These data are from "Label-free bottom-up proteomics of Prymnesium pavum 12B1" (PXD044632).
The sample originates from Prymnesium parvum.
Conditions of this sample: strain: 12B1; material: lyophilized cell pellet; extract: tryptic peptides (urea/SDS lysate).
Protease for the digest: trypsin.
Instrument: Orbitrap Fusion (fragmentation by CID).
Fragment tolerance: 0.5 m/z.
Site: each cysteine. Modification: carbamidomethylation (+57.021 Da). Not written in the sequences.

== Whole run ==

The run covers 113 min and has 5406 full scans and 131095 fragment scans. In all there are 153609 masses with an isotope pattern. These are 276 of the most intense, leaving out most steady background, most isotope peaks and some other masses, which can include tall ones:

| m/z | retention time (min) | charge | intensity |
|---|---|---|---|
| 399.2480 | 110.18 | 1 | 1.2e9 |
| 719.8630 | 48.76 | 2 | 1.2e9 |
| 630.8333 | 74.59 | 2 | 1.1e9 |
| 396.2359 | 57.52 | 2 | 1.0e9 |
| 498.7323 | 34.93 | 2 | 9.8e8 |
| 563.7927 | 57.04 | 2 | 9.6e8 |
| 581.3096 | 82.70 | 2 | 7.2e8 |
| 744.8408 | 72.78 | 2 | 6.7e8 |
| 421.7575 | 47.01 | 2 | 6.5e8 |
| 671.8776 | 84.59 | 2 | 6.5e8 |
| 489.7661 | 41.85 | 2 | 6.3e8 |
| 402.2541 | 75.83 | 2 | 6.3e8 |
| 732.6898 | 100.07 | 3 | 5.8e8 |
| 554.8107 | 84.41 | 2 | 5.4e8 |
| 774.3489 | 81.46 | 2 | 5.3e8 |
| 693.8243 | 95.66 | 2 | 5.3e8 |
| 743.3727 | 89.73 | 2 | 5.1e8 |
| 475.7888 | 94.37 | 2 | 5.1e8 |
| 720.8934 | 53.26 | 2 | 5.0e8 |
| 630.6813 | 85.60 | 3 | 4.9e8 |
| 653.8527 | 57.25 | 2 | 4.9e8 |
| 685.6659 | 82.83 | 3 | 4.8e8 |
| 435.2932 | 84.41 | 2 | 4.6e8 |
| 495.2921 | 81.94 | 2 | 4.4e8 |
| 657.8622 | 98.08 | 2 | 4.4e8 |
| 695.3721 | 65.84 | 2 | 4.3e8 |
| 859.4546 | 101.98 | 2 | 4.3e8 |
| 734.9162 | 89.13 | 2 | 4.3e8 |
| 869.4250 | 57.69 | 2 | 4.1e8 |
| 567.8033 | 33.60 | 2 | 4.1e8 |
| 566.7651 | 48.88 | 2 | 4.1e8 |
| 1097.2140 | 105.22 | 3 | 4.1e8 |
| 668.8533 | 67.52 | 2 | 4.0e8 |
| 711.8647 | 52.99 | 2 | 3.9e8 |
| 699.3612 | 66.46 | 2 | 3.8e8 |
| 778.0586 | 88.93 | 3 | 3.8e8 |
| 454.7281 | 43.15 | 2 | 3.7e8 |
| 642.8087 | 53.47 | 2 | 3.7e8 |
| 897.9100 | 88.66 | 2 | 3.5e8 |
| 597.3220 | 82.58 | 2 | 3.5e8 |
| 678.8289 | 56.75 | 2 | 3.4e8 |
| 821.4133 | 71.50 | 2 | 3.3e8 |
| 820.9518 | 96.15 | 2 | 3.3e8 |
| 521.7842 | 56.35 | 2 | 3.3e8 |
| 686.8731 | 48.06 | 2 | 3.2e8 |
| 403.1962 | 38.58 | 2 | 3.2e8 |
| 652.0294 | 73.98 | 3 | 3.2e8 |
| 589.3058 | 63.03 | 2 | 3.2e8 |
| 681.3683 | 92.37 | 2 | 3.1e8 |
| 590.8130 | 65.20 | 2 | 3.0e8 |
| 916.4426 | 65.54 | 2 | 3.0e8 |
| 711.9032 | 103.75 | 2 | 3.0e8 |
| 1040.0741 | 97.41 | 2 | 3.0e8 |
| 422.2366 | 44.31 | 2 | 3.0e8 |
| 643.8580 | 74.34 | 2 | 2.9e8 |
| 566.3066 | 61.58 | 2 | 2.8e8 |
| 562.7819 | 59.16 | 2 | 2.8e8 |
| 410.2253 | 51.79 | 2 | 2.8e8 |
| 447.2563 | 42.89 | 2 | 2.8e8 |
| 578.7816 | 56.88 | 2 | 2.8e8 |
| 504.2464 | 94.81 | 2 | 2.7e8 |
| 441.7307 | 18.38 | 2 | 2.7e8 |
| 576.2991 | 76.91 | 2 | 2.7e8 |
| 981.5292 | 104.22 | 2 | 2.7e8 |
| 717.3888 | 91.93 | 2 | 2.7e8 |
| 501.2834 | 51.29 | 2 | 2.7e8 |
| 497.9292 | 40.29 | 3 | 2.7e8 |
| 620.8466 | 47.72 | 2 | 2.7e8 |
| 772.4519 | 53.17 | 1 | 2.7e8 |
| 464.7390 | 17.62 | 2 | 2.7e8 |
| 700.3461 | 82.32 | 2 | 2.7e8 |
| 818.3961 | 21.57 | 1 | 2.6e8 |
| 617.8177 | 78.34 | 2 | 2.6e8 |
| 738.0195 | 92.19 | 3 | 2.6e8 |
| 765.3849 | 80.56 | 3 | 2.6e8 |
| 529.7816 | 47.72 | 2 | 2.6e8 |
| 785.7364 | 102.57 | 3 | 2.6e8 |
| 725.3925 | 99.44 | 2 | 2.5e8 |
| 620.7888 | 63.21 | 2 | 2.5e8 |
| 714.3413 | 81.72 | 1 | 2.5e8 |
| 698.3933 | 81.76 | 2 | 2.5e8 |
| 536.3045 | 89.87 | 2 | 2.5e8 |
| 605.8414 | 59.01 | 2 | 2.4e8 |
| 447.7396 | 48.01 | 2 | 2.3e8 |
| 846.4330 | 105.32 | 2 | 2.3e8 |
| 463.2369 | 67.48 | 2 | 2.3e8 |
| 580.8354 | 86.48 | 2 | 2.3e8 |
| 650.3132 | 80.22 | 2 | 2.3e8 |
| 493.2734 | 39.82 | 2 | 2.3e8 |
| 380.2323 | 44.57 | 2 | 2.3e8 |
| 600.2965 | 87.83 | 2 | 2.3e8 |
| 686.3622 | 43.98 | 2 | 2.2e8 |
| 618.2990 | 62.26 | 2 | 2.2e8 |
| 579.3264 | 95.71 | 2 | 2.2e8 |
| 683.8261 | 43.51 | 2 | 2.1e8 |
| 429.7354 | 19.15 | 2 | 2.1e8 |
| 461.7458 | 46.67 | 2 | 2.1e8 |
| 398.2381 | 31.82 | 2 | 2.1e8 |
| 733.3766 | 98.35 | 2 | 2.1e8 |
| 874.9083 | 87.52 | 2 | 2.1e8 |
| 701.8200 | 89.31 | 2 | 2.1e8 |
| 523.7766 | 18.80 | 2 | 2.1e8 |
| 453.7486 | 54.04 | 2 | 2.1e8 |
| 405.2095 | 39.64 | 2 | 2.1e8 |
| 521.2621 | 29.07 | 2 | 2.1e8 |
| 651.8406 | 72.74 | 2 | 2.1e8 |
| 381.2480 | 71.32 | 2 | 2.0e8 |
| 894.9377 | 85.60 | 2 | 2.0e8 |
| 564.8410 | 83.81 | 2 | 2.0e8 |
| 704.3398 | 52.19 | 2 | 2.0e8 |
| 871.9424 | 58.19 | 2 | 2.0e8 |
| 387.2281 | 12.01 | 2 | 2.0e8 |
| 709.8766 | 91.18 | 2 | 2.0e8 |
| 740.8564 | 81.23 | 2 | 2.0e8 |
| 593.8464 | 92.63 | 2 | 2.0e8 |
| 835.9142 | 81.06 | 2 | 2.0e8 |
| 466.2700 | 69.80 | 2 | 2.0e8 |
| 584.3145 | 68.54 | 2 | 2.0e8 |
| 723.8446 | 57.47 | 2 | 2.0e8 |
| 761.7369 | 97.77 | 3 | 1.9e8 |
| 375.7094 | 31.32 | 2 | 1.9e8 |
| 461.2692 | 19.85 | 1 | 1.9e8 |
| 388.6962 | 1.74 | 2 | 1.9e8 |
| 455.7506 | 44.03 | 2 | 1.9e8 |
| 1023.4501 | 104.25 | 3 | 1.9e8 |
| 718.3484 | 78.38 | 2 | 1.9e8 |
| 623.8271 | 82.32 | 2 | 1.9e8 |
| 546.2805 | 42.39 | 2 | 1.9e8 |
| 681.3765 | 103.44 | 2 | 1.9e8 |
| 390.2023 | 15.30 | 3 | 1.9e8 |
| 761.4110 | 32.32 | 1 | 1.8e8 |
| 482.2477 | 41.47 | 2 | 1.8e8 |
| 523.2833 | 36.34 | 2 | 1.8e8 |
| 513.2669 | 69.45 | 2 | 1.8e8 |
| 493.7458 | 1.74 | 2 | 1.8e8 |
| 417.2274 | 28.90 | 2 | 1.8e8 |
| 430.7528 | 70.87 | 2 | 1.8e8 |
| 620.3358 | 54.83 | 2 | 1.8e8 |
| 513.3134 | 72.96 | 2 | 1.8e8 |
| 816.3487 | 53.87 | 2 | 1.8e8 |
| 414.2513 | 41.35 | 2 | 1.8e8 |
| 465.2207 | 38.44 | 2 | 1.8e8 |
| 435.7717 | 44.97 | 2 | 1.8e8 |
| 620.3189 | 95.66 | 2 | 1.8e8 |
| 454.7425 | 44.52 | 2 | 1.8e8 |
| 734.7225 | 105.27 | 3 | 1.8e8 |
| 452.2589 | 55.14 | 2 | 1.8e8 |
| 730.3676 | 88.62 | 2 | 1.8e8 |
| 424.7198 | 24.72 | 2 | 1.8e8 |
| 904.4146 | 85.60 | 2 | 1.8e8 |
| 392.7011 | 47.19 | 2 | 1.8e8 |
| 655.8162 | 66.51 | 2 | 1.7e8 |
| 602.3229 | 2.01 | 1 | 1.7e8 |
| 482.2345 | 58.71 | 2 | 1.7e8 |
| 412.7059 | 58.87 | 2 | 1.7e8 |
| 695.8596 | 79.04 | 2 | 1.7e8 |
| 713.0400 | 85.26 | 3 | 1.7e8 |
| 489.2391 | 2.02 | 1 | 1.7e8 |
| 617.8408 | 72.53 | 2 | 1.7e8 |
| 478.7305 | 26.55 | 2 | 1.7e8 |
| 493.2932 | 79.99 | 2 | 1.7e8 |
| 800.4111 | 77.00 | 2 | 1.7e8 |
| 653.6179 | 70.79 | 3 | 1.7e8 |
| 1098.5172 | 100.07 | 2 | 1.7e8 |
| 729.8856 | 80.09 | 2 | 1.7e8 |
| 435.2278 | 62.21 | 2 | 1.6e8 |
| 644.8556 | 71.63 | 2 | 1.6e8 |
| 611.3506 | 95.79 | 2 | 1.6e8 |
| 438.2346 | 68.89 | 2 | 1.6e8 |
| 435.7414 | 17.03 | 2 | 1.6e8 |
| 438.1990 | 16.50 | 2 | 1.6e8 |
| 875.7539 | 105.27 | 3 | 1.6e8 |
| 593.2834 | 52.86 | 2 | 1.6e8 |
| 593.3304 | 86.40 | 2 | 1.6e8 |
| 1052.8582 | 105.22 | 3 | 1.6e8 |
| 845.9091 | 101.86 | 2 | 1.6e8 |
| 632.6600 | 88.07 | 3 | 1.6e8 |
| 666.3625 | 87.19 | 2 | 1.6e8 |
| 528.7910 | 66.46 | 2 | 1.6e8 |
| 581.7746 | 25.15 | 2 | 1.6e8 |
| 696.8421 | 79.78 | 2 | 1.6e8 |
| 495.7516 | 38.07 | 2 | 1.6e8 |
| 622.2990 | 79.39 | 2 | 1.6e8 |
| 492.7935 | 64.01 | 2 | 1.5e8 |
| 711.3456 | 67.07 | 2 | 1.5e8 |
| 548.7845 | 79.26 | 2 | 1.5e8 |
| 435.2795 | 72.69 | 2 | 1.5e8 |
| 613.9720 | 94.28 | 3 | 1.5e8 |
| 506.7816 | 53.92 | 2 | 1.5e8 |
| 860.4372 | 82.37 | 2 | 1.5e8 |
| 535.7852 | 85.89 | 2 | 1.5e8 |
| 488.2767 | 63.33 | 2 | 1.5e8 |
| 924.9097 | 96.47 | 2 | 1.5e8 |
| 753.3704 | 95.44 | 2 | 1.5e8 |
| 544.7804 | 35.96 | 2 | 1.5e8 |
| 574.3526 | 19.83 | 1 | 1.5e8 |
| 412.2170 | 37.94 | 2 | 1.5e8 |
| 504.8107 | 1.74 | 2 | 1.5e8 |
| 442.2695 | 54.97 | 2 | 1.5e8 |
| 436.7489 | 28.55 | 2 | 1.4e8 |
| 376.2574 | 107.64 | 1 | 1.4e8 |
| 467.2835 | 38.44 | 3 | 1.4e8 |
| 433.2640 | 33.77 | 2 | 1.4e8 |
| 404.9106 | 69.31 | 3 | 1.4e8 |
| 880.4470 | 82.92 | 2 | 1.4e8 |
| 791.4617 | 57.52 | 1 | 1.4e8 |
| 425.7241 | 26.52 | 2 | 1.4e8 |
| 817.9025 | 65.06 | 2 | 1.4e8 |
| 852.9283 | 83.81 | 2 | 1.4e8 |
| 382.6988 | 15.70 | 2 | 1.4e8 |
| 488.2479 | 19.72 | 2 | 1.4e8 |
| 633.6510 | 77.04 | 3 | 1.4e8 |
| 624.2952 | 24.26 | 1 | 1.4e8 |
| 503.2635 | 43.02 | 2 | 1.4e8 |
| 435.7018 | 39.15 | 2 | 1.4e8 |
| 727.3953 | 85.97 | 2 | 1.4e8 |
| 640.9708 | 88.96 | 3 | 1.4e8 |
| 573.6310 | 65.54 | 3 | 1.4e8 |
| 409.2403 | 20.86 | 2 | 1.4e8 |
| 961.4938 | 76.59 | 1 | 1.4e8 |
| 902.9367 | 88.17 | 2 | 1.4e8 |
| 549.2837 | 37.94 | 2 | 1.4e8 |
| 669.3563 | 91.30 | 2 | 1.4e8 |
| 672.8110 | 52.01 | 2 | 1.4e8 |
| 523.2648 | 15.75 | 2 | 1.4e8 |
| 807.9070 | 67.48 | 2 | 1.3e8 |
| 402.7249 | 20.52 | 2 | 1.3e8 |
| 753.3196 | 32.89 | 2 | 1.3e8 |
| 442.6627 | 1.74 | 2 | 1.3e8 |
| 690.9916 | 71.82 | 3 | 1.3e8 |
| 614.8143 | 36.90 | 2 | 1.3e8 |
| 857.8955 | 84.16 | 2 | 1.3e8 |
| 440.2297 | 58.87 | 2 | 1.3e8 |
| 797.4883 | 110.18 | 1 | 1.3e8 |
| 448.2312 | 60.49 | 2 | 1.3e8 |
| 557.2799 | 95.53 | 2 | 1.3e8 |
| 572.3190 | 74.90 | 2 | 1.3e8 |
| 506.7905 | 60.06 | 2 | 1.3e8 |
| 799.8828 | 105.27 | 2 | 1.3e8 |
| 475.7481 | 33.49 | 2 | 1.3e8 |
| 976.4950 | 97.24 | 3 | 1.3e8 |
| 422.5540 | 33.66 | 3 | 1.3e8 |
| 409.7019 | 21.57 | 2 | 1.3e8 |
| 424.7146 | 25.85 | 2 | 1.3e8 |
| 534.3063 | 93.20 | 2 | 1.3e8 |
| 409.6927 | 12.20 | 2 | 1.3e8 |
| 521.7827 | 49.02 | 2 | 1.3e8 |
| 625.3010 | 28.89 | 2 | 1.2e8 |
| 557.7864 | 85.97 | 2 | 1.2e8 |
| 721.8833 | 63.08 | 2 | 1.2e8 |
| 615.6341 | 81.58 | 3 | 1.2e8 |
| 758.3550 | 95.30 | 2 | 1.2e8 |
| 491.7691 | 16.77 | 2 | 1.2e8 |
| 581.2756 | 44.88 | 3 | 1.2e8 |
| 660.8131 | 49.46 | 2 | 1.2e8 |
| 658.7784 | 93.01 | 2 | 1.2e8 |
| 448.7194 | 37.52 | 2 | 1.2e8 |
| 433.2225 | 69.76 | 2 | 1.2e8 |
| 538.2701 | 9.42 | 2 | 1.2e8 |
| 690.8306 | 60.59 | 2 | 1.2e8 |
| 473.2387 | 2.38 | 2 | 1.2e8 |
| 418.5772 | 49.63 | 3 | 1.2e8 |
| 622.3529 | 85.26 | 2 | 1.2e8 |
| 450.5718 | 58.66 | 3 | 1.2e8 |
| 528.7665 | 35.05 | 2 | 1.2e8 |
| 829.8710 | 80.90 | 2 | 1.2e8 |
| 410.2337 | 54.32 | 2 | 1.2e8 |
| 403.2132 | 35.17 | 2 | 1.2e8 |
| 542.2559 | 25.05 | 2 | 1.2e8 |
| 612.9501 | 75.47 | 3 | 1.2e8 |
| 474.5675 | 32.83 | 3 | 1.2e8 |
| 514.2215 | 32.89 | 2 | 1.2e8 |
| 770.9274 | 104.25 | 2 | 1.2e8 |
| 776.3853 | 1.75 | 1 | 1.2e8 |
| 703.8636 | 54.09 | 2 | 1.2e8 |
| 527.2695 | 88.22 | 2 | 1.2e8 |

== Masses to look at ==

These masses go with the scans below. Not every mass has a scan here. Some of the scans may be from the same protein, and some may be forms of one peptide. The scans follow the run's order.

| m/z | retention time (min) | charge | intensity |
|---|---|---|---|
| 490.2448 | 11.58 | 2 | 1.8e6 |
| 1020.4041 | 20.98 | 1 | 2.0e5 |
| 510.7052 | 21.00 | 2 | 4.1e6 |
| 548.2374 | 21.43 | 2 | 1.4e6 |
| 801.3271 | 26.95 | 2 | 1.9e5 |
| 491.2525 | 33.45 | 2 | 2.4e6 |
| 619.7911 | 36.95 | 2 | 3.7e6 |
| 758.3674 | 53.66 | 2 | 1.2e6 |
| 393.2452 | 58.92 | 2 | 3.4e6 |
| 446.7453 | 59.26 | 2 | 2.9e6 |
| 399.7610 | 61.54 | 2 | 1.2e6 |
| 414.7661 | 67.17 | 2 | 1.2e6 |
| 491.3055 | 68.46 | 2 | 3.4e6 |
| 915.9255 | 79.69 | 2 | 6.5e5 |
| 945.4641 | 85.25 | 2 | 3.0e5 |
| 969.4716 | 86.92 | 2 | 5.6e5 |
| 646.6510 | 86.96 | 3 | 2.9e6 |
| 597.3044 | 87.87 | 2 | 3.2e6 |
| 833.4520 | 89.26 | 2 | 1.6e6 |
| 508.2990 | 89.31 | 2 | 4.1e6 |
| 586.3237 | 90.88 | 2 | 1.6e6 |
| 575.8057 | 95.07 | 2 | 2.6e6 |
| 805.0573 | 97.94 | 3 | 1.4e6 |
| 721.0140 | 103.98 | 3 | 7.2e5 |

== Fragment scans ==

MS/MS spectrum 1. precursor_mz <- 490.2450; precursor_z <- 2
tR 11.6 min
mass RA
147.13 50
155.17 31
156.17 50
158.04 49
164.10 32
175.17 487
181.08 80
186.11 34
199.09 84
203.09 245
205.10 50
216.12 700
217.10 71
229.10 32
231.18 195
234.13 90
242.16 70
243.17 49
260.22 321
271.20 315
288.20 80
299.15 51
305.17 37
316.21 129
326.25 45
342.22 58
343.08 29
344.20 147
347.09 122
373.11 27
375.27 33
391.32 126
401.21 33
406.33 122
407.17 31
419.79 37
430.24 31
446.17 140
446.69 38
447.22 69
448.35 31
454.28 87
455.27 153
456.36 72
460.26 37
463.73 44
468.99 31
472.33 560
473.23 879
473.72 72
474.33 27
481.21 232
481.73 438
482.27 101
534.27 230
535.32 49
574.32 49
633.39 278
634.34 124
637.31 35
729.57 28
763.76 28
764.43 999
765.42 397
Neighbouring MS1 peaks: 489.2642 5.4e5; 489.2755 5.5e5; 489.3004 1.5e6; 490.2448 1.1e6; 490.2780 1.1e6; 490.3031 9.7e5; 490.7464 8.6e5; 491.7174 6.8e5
Annotation:
  764.43 y7
  216.12 b2
  481.73 parent-H2O^2+
  765.42 y7 isotope
  633.39 y6
  534.27 y5
  446.17 b4
  634.34 y6 isotope
  347.09 b3
  406.33 y4
  234.13 y2
  199.09 b2-NH3
  288.20 y3-NH3
  147.13 y1
  574.32 b5
  535.32 y5 isotope
  305.17 y3
  407.17 y4 isotope
Sequences that fit:
* SQMVQTASK | 99%
From: Calmodulin (AB1Y20_018099, A0AB34JND5)

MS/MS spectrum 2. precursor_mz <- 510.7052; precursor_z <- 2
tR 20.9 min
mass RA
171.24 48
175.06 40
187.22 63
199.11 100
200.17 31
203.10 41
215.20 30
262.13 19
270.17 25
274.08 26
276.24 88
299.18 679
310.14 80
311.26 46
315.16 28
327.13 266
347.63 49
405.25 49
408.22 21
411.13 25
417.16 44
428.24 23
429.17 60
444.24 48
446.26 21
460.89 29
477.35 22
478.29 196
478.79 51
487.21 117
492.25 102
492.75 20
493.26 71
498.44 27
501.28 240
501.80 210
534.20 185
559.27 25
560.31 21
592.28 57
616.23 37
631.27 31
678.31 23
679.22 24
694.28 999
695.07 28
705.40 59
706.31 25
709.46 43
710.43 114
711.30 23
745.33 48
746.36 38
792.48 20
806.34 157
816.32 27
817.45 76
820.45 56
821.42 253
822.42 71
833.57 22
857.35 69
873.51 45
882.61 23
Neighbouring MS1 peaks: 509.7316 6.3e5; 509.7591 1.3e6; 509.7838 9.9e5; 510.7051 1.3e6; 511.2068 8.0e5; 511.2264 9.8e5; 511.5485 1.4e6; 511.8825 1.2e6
Annotation:
  694.28 y5
  299.18 a2
  327.13 b2
  501.80 parent-H2O^2+
  534.20 y4
  487.21 b3
  276.24 y2
  310.14 b2-NH3
  857.35 y6
  405.25 y3
  745.33 b5
  175.06 y1
  616.23 b4
Sequences that fit:
* YYCEETR | 99%
From: Uncharacterized protein (AB1Y20_021938, A0AB34JHC7)

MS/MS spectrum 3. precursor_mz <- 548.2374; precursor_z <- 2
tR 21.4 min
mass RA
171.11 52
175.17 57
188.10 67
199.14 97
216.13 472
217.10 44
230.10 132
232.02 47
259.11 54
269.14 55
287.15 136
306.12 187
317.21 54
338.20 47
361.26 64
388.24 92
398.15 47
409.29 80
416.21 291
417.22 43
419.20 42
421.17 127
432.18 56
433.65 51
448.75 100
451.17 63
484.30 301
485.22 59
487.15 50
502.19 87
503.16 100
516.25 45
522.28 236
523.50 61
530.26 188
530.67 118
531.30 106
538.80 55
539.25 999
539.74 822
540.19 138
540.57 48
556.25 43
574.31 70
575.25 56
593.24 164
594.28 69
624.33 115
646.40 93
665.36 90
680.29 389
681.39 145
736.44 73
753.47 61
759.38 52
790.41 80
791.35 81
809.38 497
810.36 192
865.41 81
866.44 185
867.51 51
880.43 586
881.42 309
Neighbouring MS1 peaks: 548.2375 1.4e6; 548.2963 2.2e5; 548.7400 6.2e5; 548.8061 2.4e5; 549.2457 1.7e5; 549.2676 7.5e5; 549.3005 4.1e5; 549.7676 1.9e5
Annotation:
  539.25 parent-H2O^2+
  880.43 y8
  809.38 y7
  216.13 b2
  680.29 y6
  881.42 y8 isotope
  416.21 b4
  522.28 y4
  810.36 y7 isotope
  306.12 y2
  593.24 y5
  681.39 y6 isotope
  287.15 b3
  421.17 y3
  503.16 b5
  199.14 b2-NH3
  388.24 a4
  791.35 y7-H2O
  790.41 b8
  574.31 b6
  594.28 y5 isotope
  188.10 a2
  175.17 y1
  269.14 b3-H2O
  259.11 a3
  398.15 b4-H2O
  556.25 b6-H2O
  417.22 b4 isotope
Sequences that fit:
* NTAESATDMR | 99%
From: rRNA-processing protein EBP2 (AB1Y20_007937, A0AB34ISA6)

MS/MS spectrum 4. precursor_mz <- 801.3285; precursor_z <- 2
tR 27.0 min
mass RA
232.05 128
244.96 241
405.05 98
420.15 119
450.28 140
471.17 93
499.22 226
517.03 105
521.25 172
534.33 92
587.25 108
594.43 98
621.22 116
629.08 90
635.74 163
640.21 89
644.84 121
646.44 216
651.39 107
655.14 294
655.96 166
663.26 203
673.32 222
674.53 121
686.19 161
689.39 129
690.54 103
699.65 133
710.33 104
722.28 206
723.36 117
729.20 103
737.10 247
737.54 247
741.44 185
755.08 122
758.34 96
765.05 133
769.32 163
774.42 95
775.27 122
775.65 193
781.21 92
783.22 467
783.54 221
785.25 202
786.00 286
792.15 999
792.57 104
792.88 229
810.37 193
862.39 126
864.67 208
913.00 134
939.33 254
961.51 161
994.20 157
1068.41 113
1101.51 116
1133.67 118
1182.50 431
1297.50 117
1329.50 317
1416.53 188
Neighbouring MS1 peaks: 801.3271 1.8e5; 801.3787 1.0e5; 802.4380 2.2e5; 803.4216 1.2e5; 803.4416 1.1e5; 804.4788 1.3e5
Annotation:
  792.15 parent-H2O^2+
  1182.50 y11
  1329.50 y12
  939.33 y9
  663.26 b6
  810.37 y8
  1416.53 y13
  521.25 y5
  862.39 b8-NH3
  775.27 b7-NH3
  420.15 y4 or b4
  1297.50 b12
  1068.41 y10
  534.33 b5
Sequences that fit:
* GQSFNEESDSTDSAK | 99%
From: PDZ domain-containing protein (AB1Y20_012780, A0AB34IKC4)

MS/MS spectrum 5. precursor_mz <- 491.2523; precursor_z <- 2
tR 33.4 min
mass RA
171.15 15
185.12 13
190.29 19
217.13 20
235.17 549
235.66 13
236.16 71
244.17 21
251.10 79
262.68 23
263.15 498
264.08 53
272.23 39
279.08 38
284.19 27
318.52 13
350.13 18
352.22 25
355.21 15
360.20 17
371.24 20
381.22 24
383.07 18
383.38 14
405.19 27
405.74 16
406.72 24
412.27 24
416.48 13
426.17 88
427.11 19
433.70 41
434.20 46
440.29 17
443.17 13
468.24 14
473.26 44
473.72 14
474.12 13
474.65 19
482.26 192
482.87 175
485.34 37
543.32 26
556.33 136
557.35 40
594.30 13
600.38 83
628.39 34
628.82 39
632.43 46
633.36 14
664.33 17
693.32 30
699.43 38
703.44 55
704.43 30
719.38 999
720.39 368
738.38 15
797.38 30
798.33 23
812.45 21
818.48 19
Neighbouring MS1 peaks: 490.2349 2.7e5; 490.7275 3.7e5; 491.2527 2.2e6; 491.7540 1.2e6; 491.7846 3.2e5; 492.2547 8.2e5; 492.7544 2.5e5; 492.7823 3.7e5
Annotation:
  719.38 y7
  235.17 a2
  263.15 b2
  720.39 y7 isotope
  556.33 y6
  426.17 b3
  557.35 y6 isotope
  412.27 y4
  244.17 y2
  427.11 b3 isotope
Sequences that fit:
* YVYGSPAPK | 99%
From: VOC domain-containing protein (AB1Y20_006655, A0AB34IZ03)

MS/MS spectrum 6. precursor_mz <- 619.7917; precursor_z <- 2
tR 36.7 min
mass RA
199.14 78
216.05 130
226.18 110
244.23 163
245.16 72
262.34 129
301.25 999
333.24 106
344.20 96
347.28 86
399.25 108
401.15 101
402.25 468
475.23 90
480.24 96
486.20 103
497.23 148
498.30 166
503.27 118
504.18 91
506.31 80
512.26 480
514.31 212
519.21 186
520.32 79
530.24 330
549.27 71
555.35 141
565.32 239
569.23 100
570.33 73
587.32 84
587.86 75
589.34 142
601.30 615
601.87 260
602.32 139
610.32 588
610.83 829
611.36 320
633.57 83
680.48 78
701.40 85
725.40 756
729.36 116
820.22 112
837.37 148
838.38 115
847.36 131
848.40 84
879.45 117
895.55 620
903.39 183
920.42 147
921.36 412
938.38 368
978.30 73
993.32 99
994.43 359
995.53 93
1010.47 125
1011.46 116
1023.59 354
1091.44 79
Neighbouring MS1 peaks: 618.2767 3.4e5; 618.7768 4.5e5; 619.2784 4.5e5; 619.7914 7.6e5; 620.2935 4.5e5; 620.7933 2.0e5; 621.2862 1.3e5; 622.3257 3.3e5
Annotation:
  301.25 y3
  610.83 parent-H2O^2+
  725.40 y6
  895.55 y8
  512.26 y9^2+
  402.25 y4
  938.38 b8
  1023.59 y9
  565.32 y5
  514.31 b5
  497.23 b5-NH3
  837.37 b7
  920.42 b8-H2O
  216.05 b2
  401.15 b4
  344.20 b3
  199.14 b2-NH3
Sequences that fit:
* TNQGICYTPGK | 99%
From: Uncharacterized protein (AB1Y20_021938, A0AB34JHC7)

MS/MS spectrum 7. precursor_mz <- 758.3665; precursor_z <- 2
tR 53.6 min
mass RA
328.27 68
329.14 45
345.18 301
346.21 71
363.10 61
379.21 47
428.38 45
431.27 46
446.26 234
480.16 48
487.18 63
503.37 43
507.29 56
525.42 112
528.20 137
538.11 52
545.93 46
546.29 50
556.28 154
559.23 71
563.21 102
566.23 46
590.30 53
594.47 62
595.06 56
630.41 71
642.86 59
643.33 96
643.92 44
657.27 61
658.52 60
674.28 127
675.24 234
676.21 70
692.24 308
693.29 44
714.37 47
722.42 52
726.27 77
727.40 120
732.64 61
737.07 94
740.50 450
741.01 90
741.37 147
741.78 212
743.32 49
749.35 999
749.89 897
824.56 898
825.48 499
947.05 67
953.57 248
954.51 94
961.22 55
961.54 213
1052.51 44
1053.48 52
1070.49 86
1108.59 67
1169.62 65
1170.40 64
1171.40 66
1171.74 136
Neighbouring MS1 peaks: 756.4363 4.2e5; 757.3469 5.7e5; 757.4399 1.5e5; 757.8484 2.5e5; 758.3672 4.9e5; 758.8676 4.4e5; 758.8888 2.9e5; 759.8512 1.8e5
Annotation:
  749.35 parent-H2O^2+
  824.56 y8
  825.48 y8 isotope
  692.24 b6
  345.18 y3
  953.57 y9
  446.26 y4
  675.24 b6-NH3
  674.28 b6-H2O
  727.40 y7
  563.21 b5
  954.51 y9 isotope
  1070.49 b10
  559.23 y5
  630.41 y6
  676.21 b6-NH3 isotope
  328.27 y3-NH3
  1171.40 b11
  1169.62 y11
  1053.48 b10-NH3
  546.29 b5-NH3
  693.29 b6 isotope
  1052.51 b10-H2O
Sequences that fit:
* QSMSEEPPALTPTK | 99%
From: Calmodulin (AB1Y20_018099, A0AB34JND5)

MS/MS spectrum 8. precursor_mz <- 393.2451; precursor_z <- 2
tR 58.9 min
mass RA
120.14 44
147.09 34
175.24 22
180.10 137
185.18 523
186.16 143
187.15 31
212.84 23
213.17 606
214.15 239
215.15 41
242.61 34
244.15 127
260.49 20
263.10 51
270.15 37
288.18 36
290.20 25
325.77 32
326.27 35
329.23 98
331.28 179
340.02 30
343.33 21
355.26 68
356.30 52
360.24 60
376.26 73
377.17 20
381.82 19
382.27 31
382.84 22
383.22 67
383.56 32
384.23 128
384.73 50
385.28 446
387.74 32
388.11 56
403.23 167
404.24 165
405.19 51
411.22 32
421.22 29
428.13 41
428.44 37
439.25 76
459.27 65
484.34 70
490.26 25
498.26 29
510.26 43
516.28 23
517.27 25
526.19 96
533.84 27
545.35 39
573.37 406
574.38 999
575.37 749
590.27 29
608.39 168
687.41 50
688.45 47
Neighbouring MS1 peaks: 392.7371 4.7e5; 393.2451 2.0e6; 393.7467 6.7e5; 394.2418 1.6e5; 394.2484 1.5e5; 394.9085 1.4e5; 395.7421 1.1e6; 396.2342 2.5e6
Annotation: -
Sequences that fit: not identified

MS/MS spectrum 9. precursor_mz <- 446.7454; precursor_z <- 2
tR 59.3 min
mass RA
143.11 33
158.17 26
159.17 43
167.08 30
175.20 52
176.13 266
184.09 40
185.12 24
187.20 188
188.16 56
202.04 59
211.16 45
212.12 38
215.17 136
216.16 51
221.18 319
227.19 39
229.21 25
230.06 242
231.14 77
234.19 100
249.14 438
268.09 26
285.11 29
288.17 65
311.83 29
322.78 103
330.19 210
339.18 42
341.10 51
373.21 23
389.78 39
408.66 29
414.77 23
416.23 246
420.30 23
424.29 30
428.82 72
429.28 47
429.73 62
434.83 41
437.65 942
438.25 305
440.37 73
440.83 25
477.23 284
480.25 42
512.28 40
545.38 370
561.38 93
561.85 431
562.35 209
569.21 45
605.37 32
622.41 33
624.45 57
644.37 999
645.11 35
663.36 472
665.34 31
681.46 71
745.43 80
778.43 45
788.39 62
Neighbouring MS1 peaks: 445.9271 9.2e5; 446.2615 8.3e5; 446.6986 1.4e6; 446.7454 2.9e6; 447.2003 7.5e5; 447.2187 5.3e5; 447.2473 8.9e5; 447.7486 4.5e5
Annotation:
  644.37 y5
  437.65 parent-H2O^2+
  249.14 b2
  545.38 y4
  221.18 a2
  477.23 b4
  416.23 y3
  330.19 b3-H2O
  322.78 y5^2+
  745.43 y6
  288.17 y2
  175.20 y1
  605.37 b5
  158.17 y1-NH3
Sequences that fit:
* FTVEQLR | 99%
From: Calmodulin (AB1Y20_018099, A0AB34JND5)

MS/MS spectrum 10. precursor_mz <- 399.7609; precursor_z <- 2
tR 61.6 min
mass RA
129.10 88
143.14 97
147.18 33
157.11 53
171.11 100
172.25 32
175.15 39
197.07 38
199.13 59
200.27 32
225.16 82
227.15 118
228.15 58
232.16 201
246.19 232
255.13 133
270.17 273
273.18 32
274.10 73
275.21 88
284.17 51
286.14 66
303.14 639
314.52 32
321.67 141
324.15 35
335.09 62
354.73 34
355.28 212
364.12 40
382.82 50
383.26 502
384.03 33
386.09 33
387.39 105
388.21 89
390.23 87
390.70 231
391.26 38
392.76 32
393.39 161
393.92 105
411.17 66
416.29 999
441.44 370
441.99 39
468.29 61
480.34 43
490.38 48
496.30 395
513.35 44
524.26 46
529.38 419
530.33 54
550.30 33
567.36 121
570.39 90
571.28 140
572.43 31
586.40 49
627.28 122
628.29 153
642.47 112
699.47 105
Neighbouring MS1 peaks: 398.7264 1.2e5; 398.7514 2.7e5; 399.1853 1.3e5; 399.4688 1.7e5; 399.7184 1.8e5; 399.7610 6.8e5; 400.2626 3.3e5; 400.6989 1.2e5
Annotation:
  416.29 y4
  303.14 y3
  383.26 b4
  529.38 y5
  496.30 b5
  270.17 b3
  390.70 parent-H2O^2+
  355.28 a4
  232.16 y2
  321.67 y6^2+
  567.36 b6
  642.47 y6
  699.47 y7
  129.10 a2
  286.14 y3-NH3
  530.33 y5 isotope
  175.15 y1
Sequences that fit:
* VGLLIAGR | 99%
From: Major facilitator superfamily (MFS) profile domain-containing protein (AB1Y20_023661, A0AB34JEH1)

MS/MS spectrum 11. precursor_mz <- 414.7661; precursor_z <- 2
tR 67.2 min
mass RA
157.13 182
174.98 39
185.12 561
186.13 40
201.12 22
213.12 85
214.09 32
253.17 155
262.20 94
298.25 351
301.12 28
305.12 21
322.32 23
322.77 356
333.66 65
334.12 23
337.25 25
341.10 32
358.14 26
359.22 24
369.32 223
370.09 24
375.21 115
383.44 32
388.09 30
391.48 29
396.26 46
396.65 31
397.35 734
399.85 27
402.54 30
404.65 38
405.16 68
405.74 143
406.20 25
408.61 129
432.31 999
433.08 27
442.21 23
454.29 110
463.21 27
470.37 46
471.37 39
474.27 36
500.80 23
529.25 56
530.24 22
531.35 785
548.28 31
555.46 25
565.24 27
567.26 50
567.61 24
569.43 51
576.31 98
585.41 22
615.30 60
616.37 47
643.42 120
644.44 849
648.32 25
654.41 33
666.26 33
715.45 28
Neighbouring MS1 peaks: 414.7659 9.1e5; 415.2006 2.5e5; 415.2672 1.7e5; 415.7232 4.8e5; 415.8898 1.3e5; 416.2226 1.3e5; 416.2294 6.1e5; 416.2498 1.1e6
Annotation:
  432.31 y4
  644.44 y6
  531.35 y5
  397.35 b4
  185.12 b2
  322.77 y6^2+
  298.25 b3
  369.32 a4
  157.13 a2 or y1-H2O
  405.74 parent-H2O^2+
  375.21 y3
  454.29 b5
  262.20 y2
  654.41 b7
  715.45 y7
Sequences that fit:
* LAIVGLSR | 99%
From: PDZ domain-containing protein (AB1Y20_012780, A0AB34IKC4)

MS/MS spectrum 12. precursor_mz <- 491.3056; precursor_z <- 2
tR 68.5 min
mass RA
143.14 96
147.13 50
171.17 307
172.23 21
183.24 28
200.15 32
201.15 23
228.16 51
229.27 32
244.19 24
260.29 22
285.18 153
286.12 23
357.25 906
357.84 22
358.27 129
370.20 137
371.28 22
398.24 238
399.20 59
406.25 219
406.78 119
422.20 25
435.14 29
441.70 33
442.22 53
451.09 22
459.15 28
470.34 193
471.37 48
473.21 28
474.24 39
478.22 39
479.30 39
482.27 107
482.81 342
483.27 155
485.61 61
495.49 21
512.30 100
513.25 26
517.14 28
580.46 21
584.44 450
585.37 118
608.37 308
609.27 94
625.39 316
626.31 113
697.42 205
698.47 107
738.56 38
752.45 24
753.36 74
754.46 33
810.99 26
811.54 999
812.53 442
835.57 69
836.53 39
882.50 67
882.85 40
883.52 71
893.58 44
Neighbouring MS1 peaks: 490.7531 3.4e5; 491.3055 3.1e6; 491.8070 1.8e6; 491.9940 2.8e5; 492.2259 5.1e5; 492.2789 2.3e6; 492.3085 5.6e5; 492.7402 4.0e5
Annotation:
  811.54 y7
  357.25 y3
  584.44 y5
  812.53 y7 isotope
  625.39 b6
  608.37 b6-NH3
  171.17 b2
  398.24 b4
  406.25 y7^2+
  697.42 y6
  470.34 y4
  483.27 parent-NH3^2+
  285.18 b3
  585.37 y5 isotope
  626.31 b6 isotope
  482.27 parent-H2O^2+
  698.47 y6 isotope
  512.30 b5
  143.14 a2
  609.27 b6-NH3 isotope
  835.57 b8
  882.50 y8
  399.20 b4 isotope
  147.13 y1
  471.37 y4 isotope
  836.53 b8 isotope
  513.25 b5 isotope
  260.29 y2
Sequences that fit:
* VANLNIPLK | 99%
From: Calmodulin (AB1Y20_018099, A0AB34JND5)

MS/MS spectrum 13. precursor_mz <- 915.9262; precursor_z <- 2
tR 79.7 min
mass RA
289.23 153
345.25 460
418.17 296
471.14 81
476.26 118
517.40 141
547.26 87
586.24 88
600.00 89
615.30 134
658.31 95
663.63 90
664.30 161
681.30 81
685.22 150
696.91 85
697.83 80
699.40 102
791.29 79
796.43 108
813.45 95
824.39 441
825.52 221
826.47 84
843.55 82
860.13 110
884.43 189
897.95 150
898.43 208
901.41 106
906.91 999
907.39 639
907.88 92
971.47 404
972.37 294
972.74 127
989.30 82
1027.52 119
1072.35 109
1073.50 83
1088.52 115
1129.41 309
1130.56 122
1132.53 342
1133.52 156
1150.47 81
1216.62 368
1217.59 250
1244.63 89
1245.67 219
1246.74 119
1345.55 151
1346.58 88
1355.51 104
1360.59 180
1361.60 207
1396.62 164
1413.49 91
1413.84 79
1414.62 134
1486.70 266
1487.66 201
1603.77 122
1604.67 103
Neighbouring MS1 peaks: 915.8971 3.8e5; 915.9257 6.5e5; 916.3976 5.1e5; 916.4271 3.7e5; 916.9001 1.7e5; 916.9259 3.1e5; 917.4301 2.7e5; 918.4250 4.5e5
Annotation:
  906.91 parent-H2O^2+
  345.25 y3
  1132.53 y10
  1486.70 b15
  1245.67 y11
  1487.66 b15 isotope
  884.43 a10
  1360.59 y12
  1133.52 y10 isotope
  1246.74 y11 isotope
  476.26 y4
  796.43 b9-NH3
  901.41 y8-H2O
  1355.51 b14
  699.40 b8
  658.31 y6-H2O
  813.45 b9
  586.24 b7
  547.26 y5
  471.14 b6
  681.30 b8-H2O
Sequences that fit:
* AGGDGLDINVENEAMPTK | 90%
From: rRNA-processing protein EBP2 (AB1Y20_007937, A0AB34ISA6)

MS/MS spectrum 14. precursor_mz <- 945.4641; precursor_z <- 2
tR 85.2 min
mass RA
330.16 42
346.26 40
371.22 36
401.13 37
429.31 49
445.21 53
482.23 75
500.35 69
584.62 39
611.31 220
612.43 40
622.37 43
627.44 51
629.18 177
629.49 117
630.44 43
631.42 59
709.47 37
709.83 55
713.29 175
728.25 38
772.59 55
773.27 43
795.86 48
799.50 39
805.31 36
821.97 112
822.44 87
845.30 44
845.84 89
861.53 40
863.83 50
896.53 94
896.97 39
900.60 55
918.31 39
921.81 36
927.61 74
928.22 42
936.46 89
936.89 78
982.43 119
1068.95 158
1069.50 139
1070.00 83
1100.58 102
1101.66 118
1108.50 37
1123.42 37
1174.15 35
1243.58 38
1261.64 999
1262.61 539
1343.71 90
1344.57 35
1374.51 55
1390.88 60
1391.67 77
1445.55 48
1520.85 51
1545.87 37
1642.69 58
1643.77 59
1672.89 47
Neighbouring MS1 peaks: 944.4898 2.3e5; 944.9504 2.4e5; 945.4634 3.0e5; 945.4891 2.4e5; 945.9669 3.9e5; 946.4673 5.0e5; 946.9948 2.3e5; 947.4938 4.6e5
Annotation:
  1261.64 y12
  1262.61 y12 isotope
  611.31 b6-H2O
  629.18 b6
  936.46 parent-H2O^2+
  845.84 y16^2+
  482.23 b5-H2O
  500.35 b5
  1390.88 y13
  631.42 y12^2+
  1374.51 b13
  445.21 y4
  1445.55 b14
  612.43 b6-H2O isotope
  346.26 y3
  1243.58 y12-H2O
  371.22 b4
Sequences that fit:
* TVVAEEPPFDSMAAVQAK | 99%
From: Calmodulin (AB1Y20_018099, A0AB34JND5)

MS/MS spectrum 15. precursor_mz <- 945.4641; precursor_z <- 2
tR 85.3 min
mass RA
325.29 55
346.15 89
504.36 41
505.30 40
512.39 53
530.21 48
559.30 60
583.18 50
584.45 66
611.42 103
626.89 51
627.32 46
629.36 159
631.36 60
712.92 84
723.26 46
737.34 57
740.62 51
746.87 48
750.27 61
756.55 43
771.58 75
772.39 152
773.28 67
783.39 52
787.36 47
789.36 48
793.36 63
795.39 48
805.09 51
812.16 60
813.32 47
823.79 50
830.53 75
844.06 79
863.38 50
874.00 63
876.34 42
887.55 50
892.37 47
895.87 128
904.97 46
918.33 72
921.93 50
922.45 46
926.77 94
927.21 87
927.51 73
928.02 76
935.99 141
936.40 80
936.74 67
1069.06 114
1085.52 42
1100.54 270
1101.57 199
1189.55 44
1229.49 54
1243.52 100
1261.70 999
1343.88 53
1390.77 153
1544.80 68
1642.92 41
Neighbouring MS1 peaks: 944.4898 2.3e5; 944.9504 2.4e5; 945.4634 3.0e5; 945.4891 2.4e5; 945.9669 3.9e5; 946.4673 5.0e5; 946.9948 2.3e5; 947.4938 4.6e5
The same precursor as scan 14 and at about the same time. Recurring here: that scan's b6, y3, y12, y12^2+ and y13.
Annotation:
  1261.70 y12
  629.36 b6
  1390.77 y13
  935.99 parent-H2O^2+
  611.42 b6-H2O
  346.15 y3
  1544.80 b15
  631.36 y12^2+
  795.39 a8
  1085.52 b10
Sequences that fit:
* TVVAEEPPFDSMAAVQAK | 90%
From: Calmodulin (AB1Y20_018099, A0AB34JND5)

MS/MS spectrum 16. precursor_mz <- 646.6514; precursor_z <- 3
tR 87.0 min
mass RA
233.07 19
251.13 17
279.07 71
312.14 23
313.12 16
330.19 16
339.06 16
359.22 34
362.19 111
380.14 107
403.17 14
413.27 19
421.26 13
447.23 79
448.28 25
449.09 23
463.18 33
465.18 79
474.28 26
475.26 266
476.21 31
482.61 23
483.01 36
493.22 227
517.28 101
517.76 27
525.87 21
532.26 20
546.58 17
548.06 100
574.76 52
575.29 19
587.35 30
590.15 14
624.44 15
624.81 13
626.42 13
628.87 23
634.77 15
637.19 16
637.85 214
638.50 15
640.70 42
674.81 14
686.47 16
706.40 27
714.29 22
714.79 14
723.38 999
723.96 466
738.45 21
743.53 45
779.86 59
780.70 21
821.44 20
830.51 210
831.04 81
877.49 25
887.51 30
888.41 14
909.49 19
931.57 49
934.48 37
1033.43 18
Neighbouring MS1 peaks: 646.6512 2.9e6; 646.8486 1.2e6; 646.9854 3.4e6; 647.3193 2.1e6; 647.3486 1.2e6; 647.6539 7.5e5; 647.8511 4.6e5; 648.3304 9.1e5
Annotation:
  723.38 y12^2+
  475.26 b4-H2O
  493.22 b4
  830.51 y14^2+
  362.19 b3-H2O
  380.14 b3
  517.28 y8^2+
  548.06 y14-H2O^3+
  279.07 b2
  779.86 y13^2+
  574.76 y9^2+
  476.21 b4-H2O isotope
  821.44 y6
Sequences that fit:
* YDTLPTVDPDFEKIER | 99%
From: Uncharacterized protein (AB1Y20_021938, A0AB34JHC7)

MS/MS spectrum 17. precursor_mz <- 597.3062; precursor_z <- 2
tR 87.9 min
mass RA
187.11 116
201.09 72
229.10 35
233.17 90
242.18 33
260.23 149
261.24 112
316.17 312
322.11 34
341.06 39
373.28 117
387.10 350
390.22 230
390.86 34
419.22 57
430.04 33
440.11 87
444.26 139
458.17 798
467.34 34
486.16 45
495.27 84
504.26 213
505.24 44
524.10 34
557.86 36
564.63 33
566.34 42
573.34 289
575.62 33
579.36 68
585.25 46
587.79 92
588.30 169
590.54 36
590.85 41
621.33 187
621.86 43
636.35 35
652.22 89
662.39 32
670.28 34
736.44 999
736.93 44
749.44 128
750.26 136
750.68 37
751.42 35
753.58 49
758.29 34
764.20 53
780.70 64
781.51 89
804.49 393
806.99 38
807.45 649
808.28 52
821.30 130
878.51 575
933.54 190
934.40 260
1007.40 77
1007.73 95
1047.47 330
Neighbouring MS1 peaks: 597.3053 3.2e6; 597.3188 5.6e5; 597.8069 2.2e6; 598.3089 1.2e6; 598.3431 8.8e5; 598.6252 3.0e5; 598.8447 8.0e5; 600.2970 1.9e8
Annotation:
  736.44 y6
  458.17 b5
  807.45 y7
  878.51 y8
  387.10 b4
  1047.47 b10
  316.17 b3
  573.34 y5
  934.40 b9
  504.26 y9^2+
  621.33 b6
  588.30 parent-H2O^2+
  260.23 y2
  444.26 y4
  750.26 b7
  821.30 b8
  373.28 y3
  187.11 b2
  440.11 b5-H2O or y8^2+
  495.27 y9-H2O^2+
  808.28 y7 isotope
  242.18 y2-H2O
Sequences that fit:
* DAEAAYEALIK | 90%
From: Uncharacterized protein (AB1Y20_021938, A0AB34JHC7)

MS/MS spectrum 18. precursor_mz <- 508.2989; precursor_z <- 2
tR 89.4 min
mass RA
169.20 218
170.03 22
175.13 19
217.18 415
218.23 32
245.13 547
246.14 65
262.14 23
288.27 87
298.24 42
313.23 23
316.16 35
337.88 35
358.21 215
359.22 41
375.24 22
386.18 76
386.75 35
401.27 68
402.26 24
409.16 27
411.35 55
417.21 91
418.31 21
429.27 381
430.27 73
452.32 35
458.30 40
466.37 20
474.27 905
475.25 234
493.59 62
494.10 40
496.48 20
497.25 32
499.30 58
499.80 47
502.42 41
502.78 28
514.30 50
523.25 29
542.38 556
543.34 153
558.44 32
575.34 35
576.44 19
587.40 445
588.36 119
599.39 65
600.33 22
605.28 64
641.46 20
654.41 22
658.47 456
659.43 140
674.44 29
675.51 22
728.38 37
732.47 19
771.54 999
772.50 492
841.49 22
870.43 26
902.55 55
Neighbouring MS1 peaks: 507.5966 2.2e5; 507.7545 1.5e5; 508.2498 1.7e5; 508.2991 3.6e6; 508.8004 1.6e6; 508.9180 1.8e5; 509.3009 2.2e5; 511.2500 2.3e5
Annotation:
  771.54 y7
  474.27 y4
  542.38 b5
  245.13 b2
  772.50 y7 isotope
  658.47 y6
  587.40 y5
  217.18 a2
  429.27 b4
  475.25 y4 isotope
  358.21 b3
  543.34 b5 isotope
  659.43 y6 isotope
  588.36 y5 isotope
  417.21 y3
  288.27 y2
  430.27 b4 isotope
  401.27 a4
  599.39 b6
  902.55 y8
  411.35 b4-H2O
  359.22 b3 isotope
  728.38 b7
  841.49 b8
  600.33 b6 isotope
  418.31 y3 isotope
  175.13 y1
Sequences that fit:
* IMLAIGELR | 99%
From: SAM domain-containing protein (AB1Y20_010277, A0AB34K8G0)

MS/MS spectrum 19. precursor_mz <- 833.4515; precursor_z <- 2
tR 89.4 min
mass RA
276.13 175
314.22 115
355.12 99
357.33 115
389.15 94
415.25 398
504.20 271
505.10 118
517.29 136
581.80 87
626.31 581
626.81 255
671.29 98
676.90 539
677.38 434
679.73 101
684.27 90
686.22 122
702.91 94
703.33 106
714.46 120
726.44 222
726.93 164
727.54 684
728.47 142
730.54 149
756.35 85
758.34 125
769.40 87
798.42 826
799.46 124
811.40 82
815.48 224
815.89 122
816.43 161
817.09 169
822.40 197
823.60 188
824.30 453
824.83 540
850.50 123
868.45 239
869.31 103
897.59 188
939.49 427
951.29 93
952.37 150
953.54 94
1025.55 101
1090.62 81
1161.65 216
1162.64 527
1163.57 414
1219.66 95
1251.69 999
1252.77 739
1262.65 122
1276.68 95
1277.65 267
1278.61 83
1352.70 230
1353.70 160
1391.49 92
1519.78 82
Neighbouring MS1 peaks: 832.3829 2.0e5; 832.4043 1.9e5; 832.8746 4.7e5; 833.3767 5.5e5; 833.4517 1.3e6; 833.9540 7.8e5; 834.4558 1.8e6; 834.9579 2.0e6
Annotation:
  1251.69 y11
  798.42 y7
  1252.77 y11 isotope
  727.54 y6
  626.31 y11^2+
  824.83 parent-H2O^2+
  676.90 y12^2+
  939.49 b9
  415.25 b4
  868.45 b8
  1352.70 y12
  726.44 y13^2+
  897.59 y8
  276.13 y2
  1353.70 y12 isotope
  728.47 y6 isotope
  517.29 y4
  799.46 y7 isotope
  850.50 b8-H2O
  1262.65 b12
  314.22 b3
  869.31 b8 isotope
  1025.55 y9
  769.40 b7
  1519.78 b14
Sequences that fit:
* DVVTPEQVAPILQEK | 99%
From: Calmodulin (AB1Y20_018099, A0AB34JND5)

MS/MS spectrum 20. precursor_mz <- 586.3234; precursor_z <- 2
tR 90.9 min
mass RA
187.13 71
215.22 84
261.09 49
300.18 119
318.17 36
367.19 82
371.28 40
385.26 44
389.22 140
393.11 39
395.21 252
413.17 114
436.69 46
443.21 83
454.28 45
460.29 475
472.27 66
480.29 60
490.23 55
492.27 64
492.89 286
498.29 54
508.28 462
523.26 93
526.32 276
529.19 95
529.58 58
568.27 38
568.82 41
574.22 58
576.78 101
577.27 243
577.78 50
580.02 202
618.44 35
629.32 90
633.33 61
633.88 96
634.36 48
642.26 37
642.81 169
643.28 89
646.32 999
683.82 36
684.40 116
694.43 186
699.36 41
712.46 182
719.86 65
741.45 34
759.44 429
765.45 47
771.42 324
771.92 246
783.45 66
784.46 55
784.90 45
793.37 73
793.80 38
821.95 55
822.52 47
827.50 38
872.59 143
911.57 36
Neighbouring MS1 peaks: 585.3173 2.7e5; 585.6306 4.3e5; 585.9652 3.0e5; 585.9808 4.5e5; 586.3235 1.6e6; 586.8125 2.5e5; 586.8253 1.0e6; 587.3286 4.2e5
Annotation:
  646.32 y5
  460.29 y4
  508.28 b5-H2O
  759.44 y6
  526.32 b5
  395.21 b4-H2O
  577.27 parent-H2O^2+
  694.43 b6-H2O
  712.46 b6
  872.59 y7
  389.22 y3
  300.18 b3
  684.40 a6
  413.17 b4
  629.32 y5-NH3
  443.21 y4-NH3
  187.13 b2
  783.45 b7
  261.09 y2
  765.45 b7-H2O
  385.26 a4
  911.57 b8
  741.45 y6-H2O
Sequences that fit:
* EGLLLWAQNK | 99%
From: Calmodulin (AB1Y20_018099, A0AB34JND5)

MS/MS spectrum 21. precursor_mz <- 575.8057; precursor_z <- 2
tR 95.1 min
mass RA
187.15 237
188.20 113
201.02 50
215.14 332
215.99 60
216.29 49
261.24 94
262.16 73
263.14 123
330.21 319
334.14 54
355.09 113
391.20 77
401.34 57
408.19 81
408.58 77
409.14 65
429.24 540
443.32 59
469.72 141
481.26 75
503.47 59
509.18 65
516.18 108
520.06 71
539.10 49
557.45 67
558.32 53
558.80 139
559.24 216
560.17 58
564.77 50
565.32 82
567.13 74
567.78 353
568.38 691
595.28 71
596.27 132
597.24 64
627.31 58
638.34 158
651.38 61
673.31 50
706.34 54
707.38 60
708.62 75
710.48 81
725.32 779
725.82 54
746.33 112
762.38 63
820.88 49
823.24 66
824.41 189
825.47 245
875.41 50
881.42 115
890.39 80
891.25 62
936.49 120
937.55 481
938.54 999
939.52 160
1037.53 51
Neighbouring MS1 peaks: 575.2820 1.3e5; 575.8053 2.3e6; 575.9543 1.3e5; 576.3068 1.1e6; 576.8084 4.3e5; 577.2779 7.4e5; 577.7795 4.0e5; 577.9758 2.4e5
Annotation:
  567.78 parent-NH3^2+
  215.14 b2
  187.15 a2
  936.49 y8
  355.09 y6^2+
  391.20 y3-H2O
  595.28 y5
  443.32 b4
Sequences that fit:
* TIIDLDAFSR | 90%
From: Calmodulin (AB1Y20_018099, A0AB34JND5)

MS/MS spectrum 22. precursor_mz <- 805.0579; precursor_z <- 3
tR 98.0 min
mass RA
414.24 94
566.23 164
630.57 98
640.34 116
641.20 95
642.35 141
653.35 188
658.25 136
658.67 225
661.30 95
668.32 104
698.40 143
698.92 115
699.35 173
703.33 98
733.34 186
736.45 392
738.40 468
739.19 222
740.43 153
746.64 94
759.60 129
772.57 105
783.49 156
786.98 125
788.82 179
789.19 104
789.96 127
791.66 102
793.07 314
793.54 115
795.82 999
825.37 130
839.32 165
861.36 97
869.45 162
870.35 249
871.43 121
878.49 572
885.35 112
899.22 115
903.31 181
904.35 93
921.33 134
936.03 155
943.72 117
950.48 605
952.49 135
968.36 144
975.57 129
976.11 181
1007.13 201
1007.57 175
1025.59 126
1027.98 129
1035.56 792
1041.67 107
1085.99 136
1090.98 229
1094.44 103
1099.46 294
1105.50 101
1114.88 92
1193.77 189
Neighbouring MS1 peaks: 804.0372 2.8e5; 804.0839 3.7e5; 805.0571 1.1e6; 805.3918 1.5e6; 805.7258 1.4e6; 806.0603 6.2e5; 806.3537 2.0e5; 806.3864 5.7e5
Annotation:
  1035.56 b9 or y19^2+
  950.48 y17^2+
  878.49 y8
  738.40 y14^2+
  736.45 y6
  1007.13 y18^2+
  1193.77 y11
  1007.57 y9
  839.32 b16^2+
  921.33 b17^2+ or b8-NH3
  668.32 b12^2+
  789.19 y15^2+
  661.30 y12^2+
Sequences that fit:
* TNQGICYTPGKDAEAAYEALIK | 99%
From: Uncharacterized protein (AB1Y20_021938, A0AB34JHC7)

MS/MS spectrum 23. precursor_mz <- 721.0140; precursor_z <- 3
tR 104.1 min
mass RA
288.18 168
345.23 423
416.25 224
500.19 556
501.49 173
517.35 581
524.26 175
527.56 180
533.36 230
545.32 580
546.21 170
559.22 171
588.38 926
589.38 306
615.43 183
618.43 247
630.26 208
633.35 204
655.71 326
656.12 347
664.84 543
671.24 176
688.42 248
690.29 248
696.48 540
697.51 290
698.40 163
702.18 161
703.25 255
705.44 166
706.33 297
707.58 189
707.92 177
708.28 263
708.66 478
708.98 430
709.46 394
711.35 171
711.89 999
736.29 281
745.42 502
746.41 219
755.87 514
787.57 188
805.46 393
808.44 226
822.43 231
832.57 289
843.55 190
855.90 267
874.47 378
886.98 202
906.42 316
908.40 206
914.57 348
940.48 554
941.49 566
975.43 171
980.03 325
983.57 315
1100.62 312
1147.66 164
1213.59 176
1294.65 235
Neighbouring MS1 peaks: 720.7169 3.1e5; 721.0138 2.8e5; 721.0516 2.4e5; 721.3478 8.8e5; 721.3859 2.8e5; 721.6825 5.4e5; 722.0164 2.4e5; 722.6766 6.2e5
Annotation:
  755.87 y14^2+
  745.42 y7
  708.98 b13^2+
  805.46 y15^2+
  874.47 y8
  980.03 y18^2+
  906.42 y17^2+
  855.90 y16^2+
  708.28 b7
  690.29 b7-H2O
  746.41 y7 isotope
  630.26 y6
  633.35 b6-H2O
  524.26 a5
  559.22 y5
  288.18 y2
Sequences that fit:
* SDFTTVGELHSIEDAEAALR | 99%
From: Calmodulin (AB1Y20_018099, A0AB34JND5)

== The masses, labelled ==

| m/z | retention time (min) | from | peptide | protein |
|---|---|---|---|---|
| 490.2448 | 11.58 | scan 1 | SQMVQTASK | Calmodulin (A0AB34JND5) |
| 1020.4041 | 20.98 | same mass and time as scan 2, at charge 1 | YYCEETR | Uncharacterized protein (A0AB34JHC7) |
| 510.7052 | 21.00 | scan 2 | YYCEETR | Uncharacterized protein (A0AB34JHC7) |
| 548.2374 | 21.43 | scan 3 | NTAESATDMR | rRNA-processing protein EBP2 (A0AB34ISA6) |
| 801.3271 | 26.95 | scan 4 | GQSFNEESDSTDSAK | PDZ domain-containing protein (A0AB34IKC4) |
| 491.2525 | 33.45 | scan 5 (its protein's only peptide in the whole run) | YVYGSPAPK | VOC domain-containing protein (A0AB34IZ03) (rests on one peptide) |
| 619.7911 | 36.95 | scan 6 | TNQGICYTPGK | Uncharacterized protein (A0AB34JHC7) |
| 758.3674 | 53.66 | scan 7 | QSMSEEPPALTPTK | Calmodulin (A0AB34JND5) |
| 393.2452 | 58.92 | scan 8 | no label | - |
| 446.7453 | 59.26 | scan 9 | FTVEQLR | Calmodulin (A0AB34JND5) |
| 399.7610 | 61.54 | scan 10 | VGLLIAGR | Major facilitator superfamily (MFS) profile domain-containing protein (A0AB34JEH1) |
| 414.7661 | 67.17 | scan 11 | LAIVGLSR | PDZ domain-containing protein (A0AB34IKC4) |
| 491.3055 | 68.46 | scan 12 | VANLNIPLK | Calmodulin (A0AB34JND5) |
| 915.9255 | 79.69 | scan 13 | AGGDGLDINVENEAMPTK | rRNA-processing protein EBP2 (A0AB34ISA6) |
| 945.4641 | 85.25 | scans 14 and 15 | TVVAEEPPFDSMAAVQAK | Calmodulin (A0AB34JND5) |
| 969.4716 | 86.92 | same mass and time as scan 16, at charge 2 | YDTLPTVDPDFEKIER | Uncharacterized protein (A0AB34JHC7) |
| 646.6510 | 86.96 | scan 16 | YDTLPTVDPDFEKIER | Uncharacterized protein (A0AB34JHC7) |
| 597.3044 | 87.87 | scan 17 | DAEAAYEALIK | Uncharacterized protein (A0AB34JHC7) |
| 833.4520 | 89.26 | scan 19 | DVVTPEQVAPILQEK | Calmodulin (A0AB34JND5) |
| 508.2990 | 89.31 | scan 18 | IMLAIGELR | SAM domain-containing protein (A0AB34K8G0) |
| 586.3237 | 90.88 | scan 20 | EGLLLWAQNK | Calmodulin (A0AB34JND5) |
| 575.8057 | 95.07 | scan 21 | TIIDLDAFSR | Calmodulin (A0AB34JND5) |
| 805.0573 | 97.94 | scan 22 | TNQGICYTPGKDAEAAYEALIK | Uncharacterized protein (A0AB34JHC7) |
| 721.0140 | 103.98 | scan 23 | SDFTTVGELHSIEDAEAALR | Calmodulin (A0AB34JND5) |

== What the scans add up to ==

- Scans 1, 7, 9, 12, 14, 15, 19, 20, 21 and 23: 9 peptides of Calmodulin (AB1Y20_018099, A0AB34JND5). These scans cover residues 70-78, 131-140, 280-299, 410-418, 502-515, 569-586, 743-749, 958-967 and 994-1008 of its 1038 residues.
- Scans 2, 6, 16, 17 and 22: 5 peptides of Uncharacterized protein (AB1Y20_021938, A0AB34JHC7). These scans cover residues 56-71 and 145-173 of its 194 residues.
- Scans 3 and 13: 2 peptides of rRNA-processing protein EBP2 (AB1Y20_007937, A0AB34ISA6). These scans cover residues 173-190 and 217-226 of its 292 residues.
- Scans 4 and 11: 2 peptides of PDZ domain-containing protein (AB1Y20_012780, A0AB34IKC4). These scans cover residues 35-49 and 545-552 of its 1521 residues.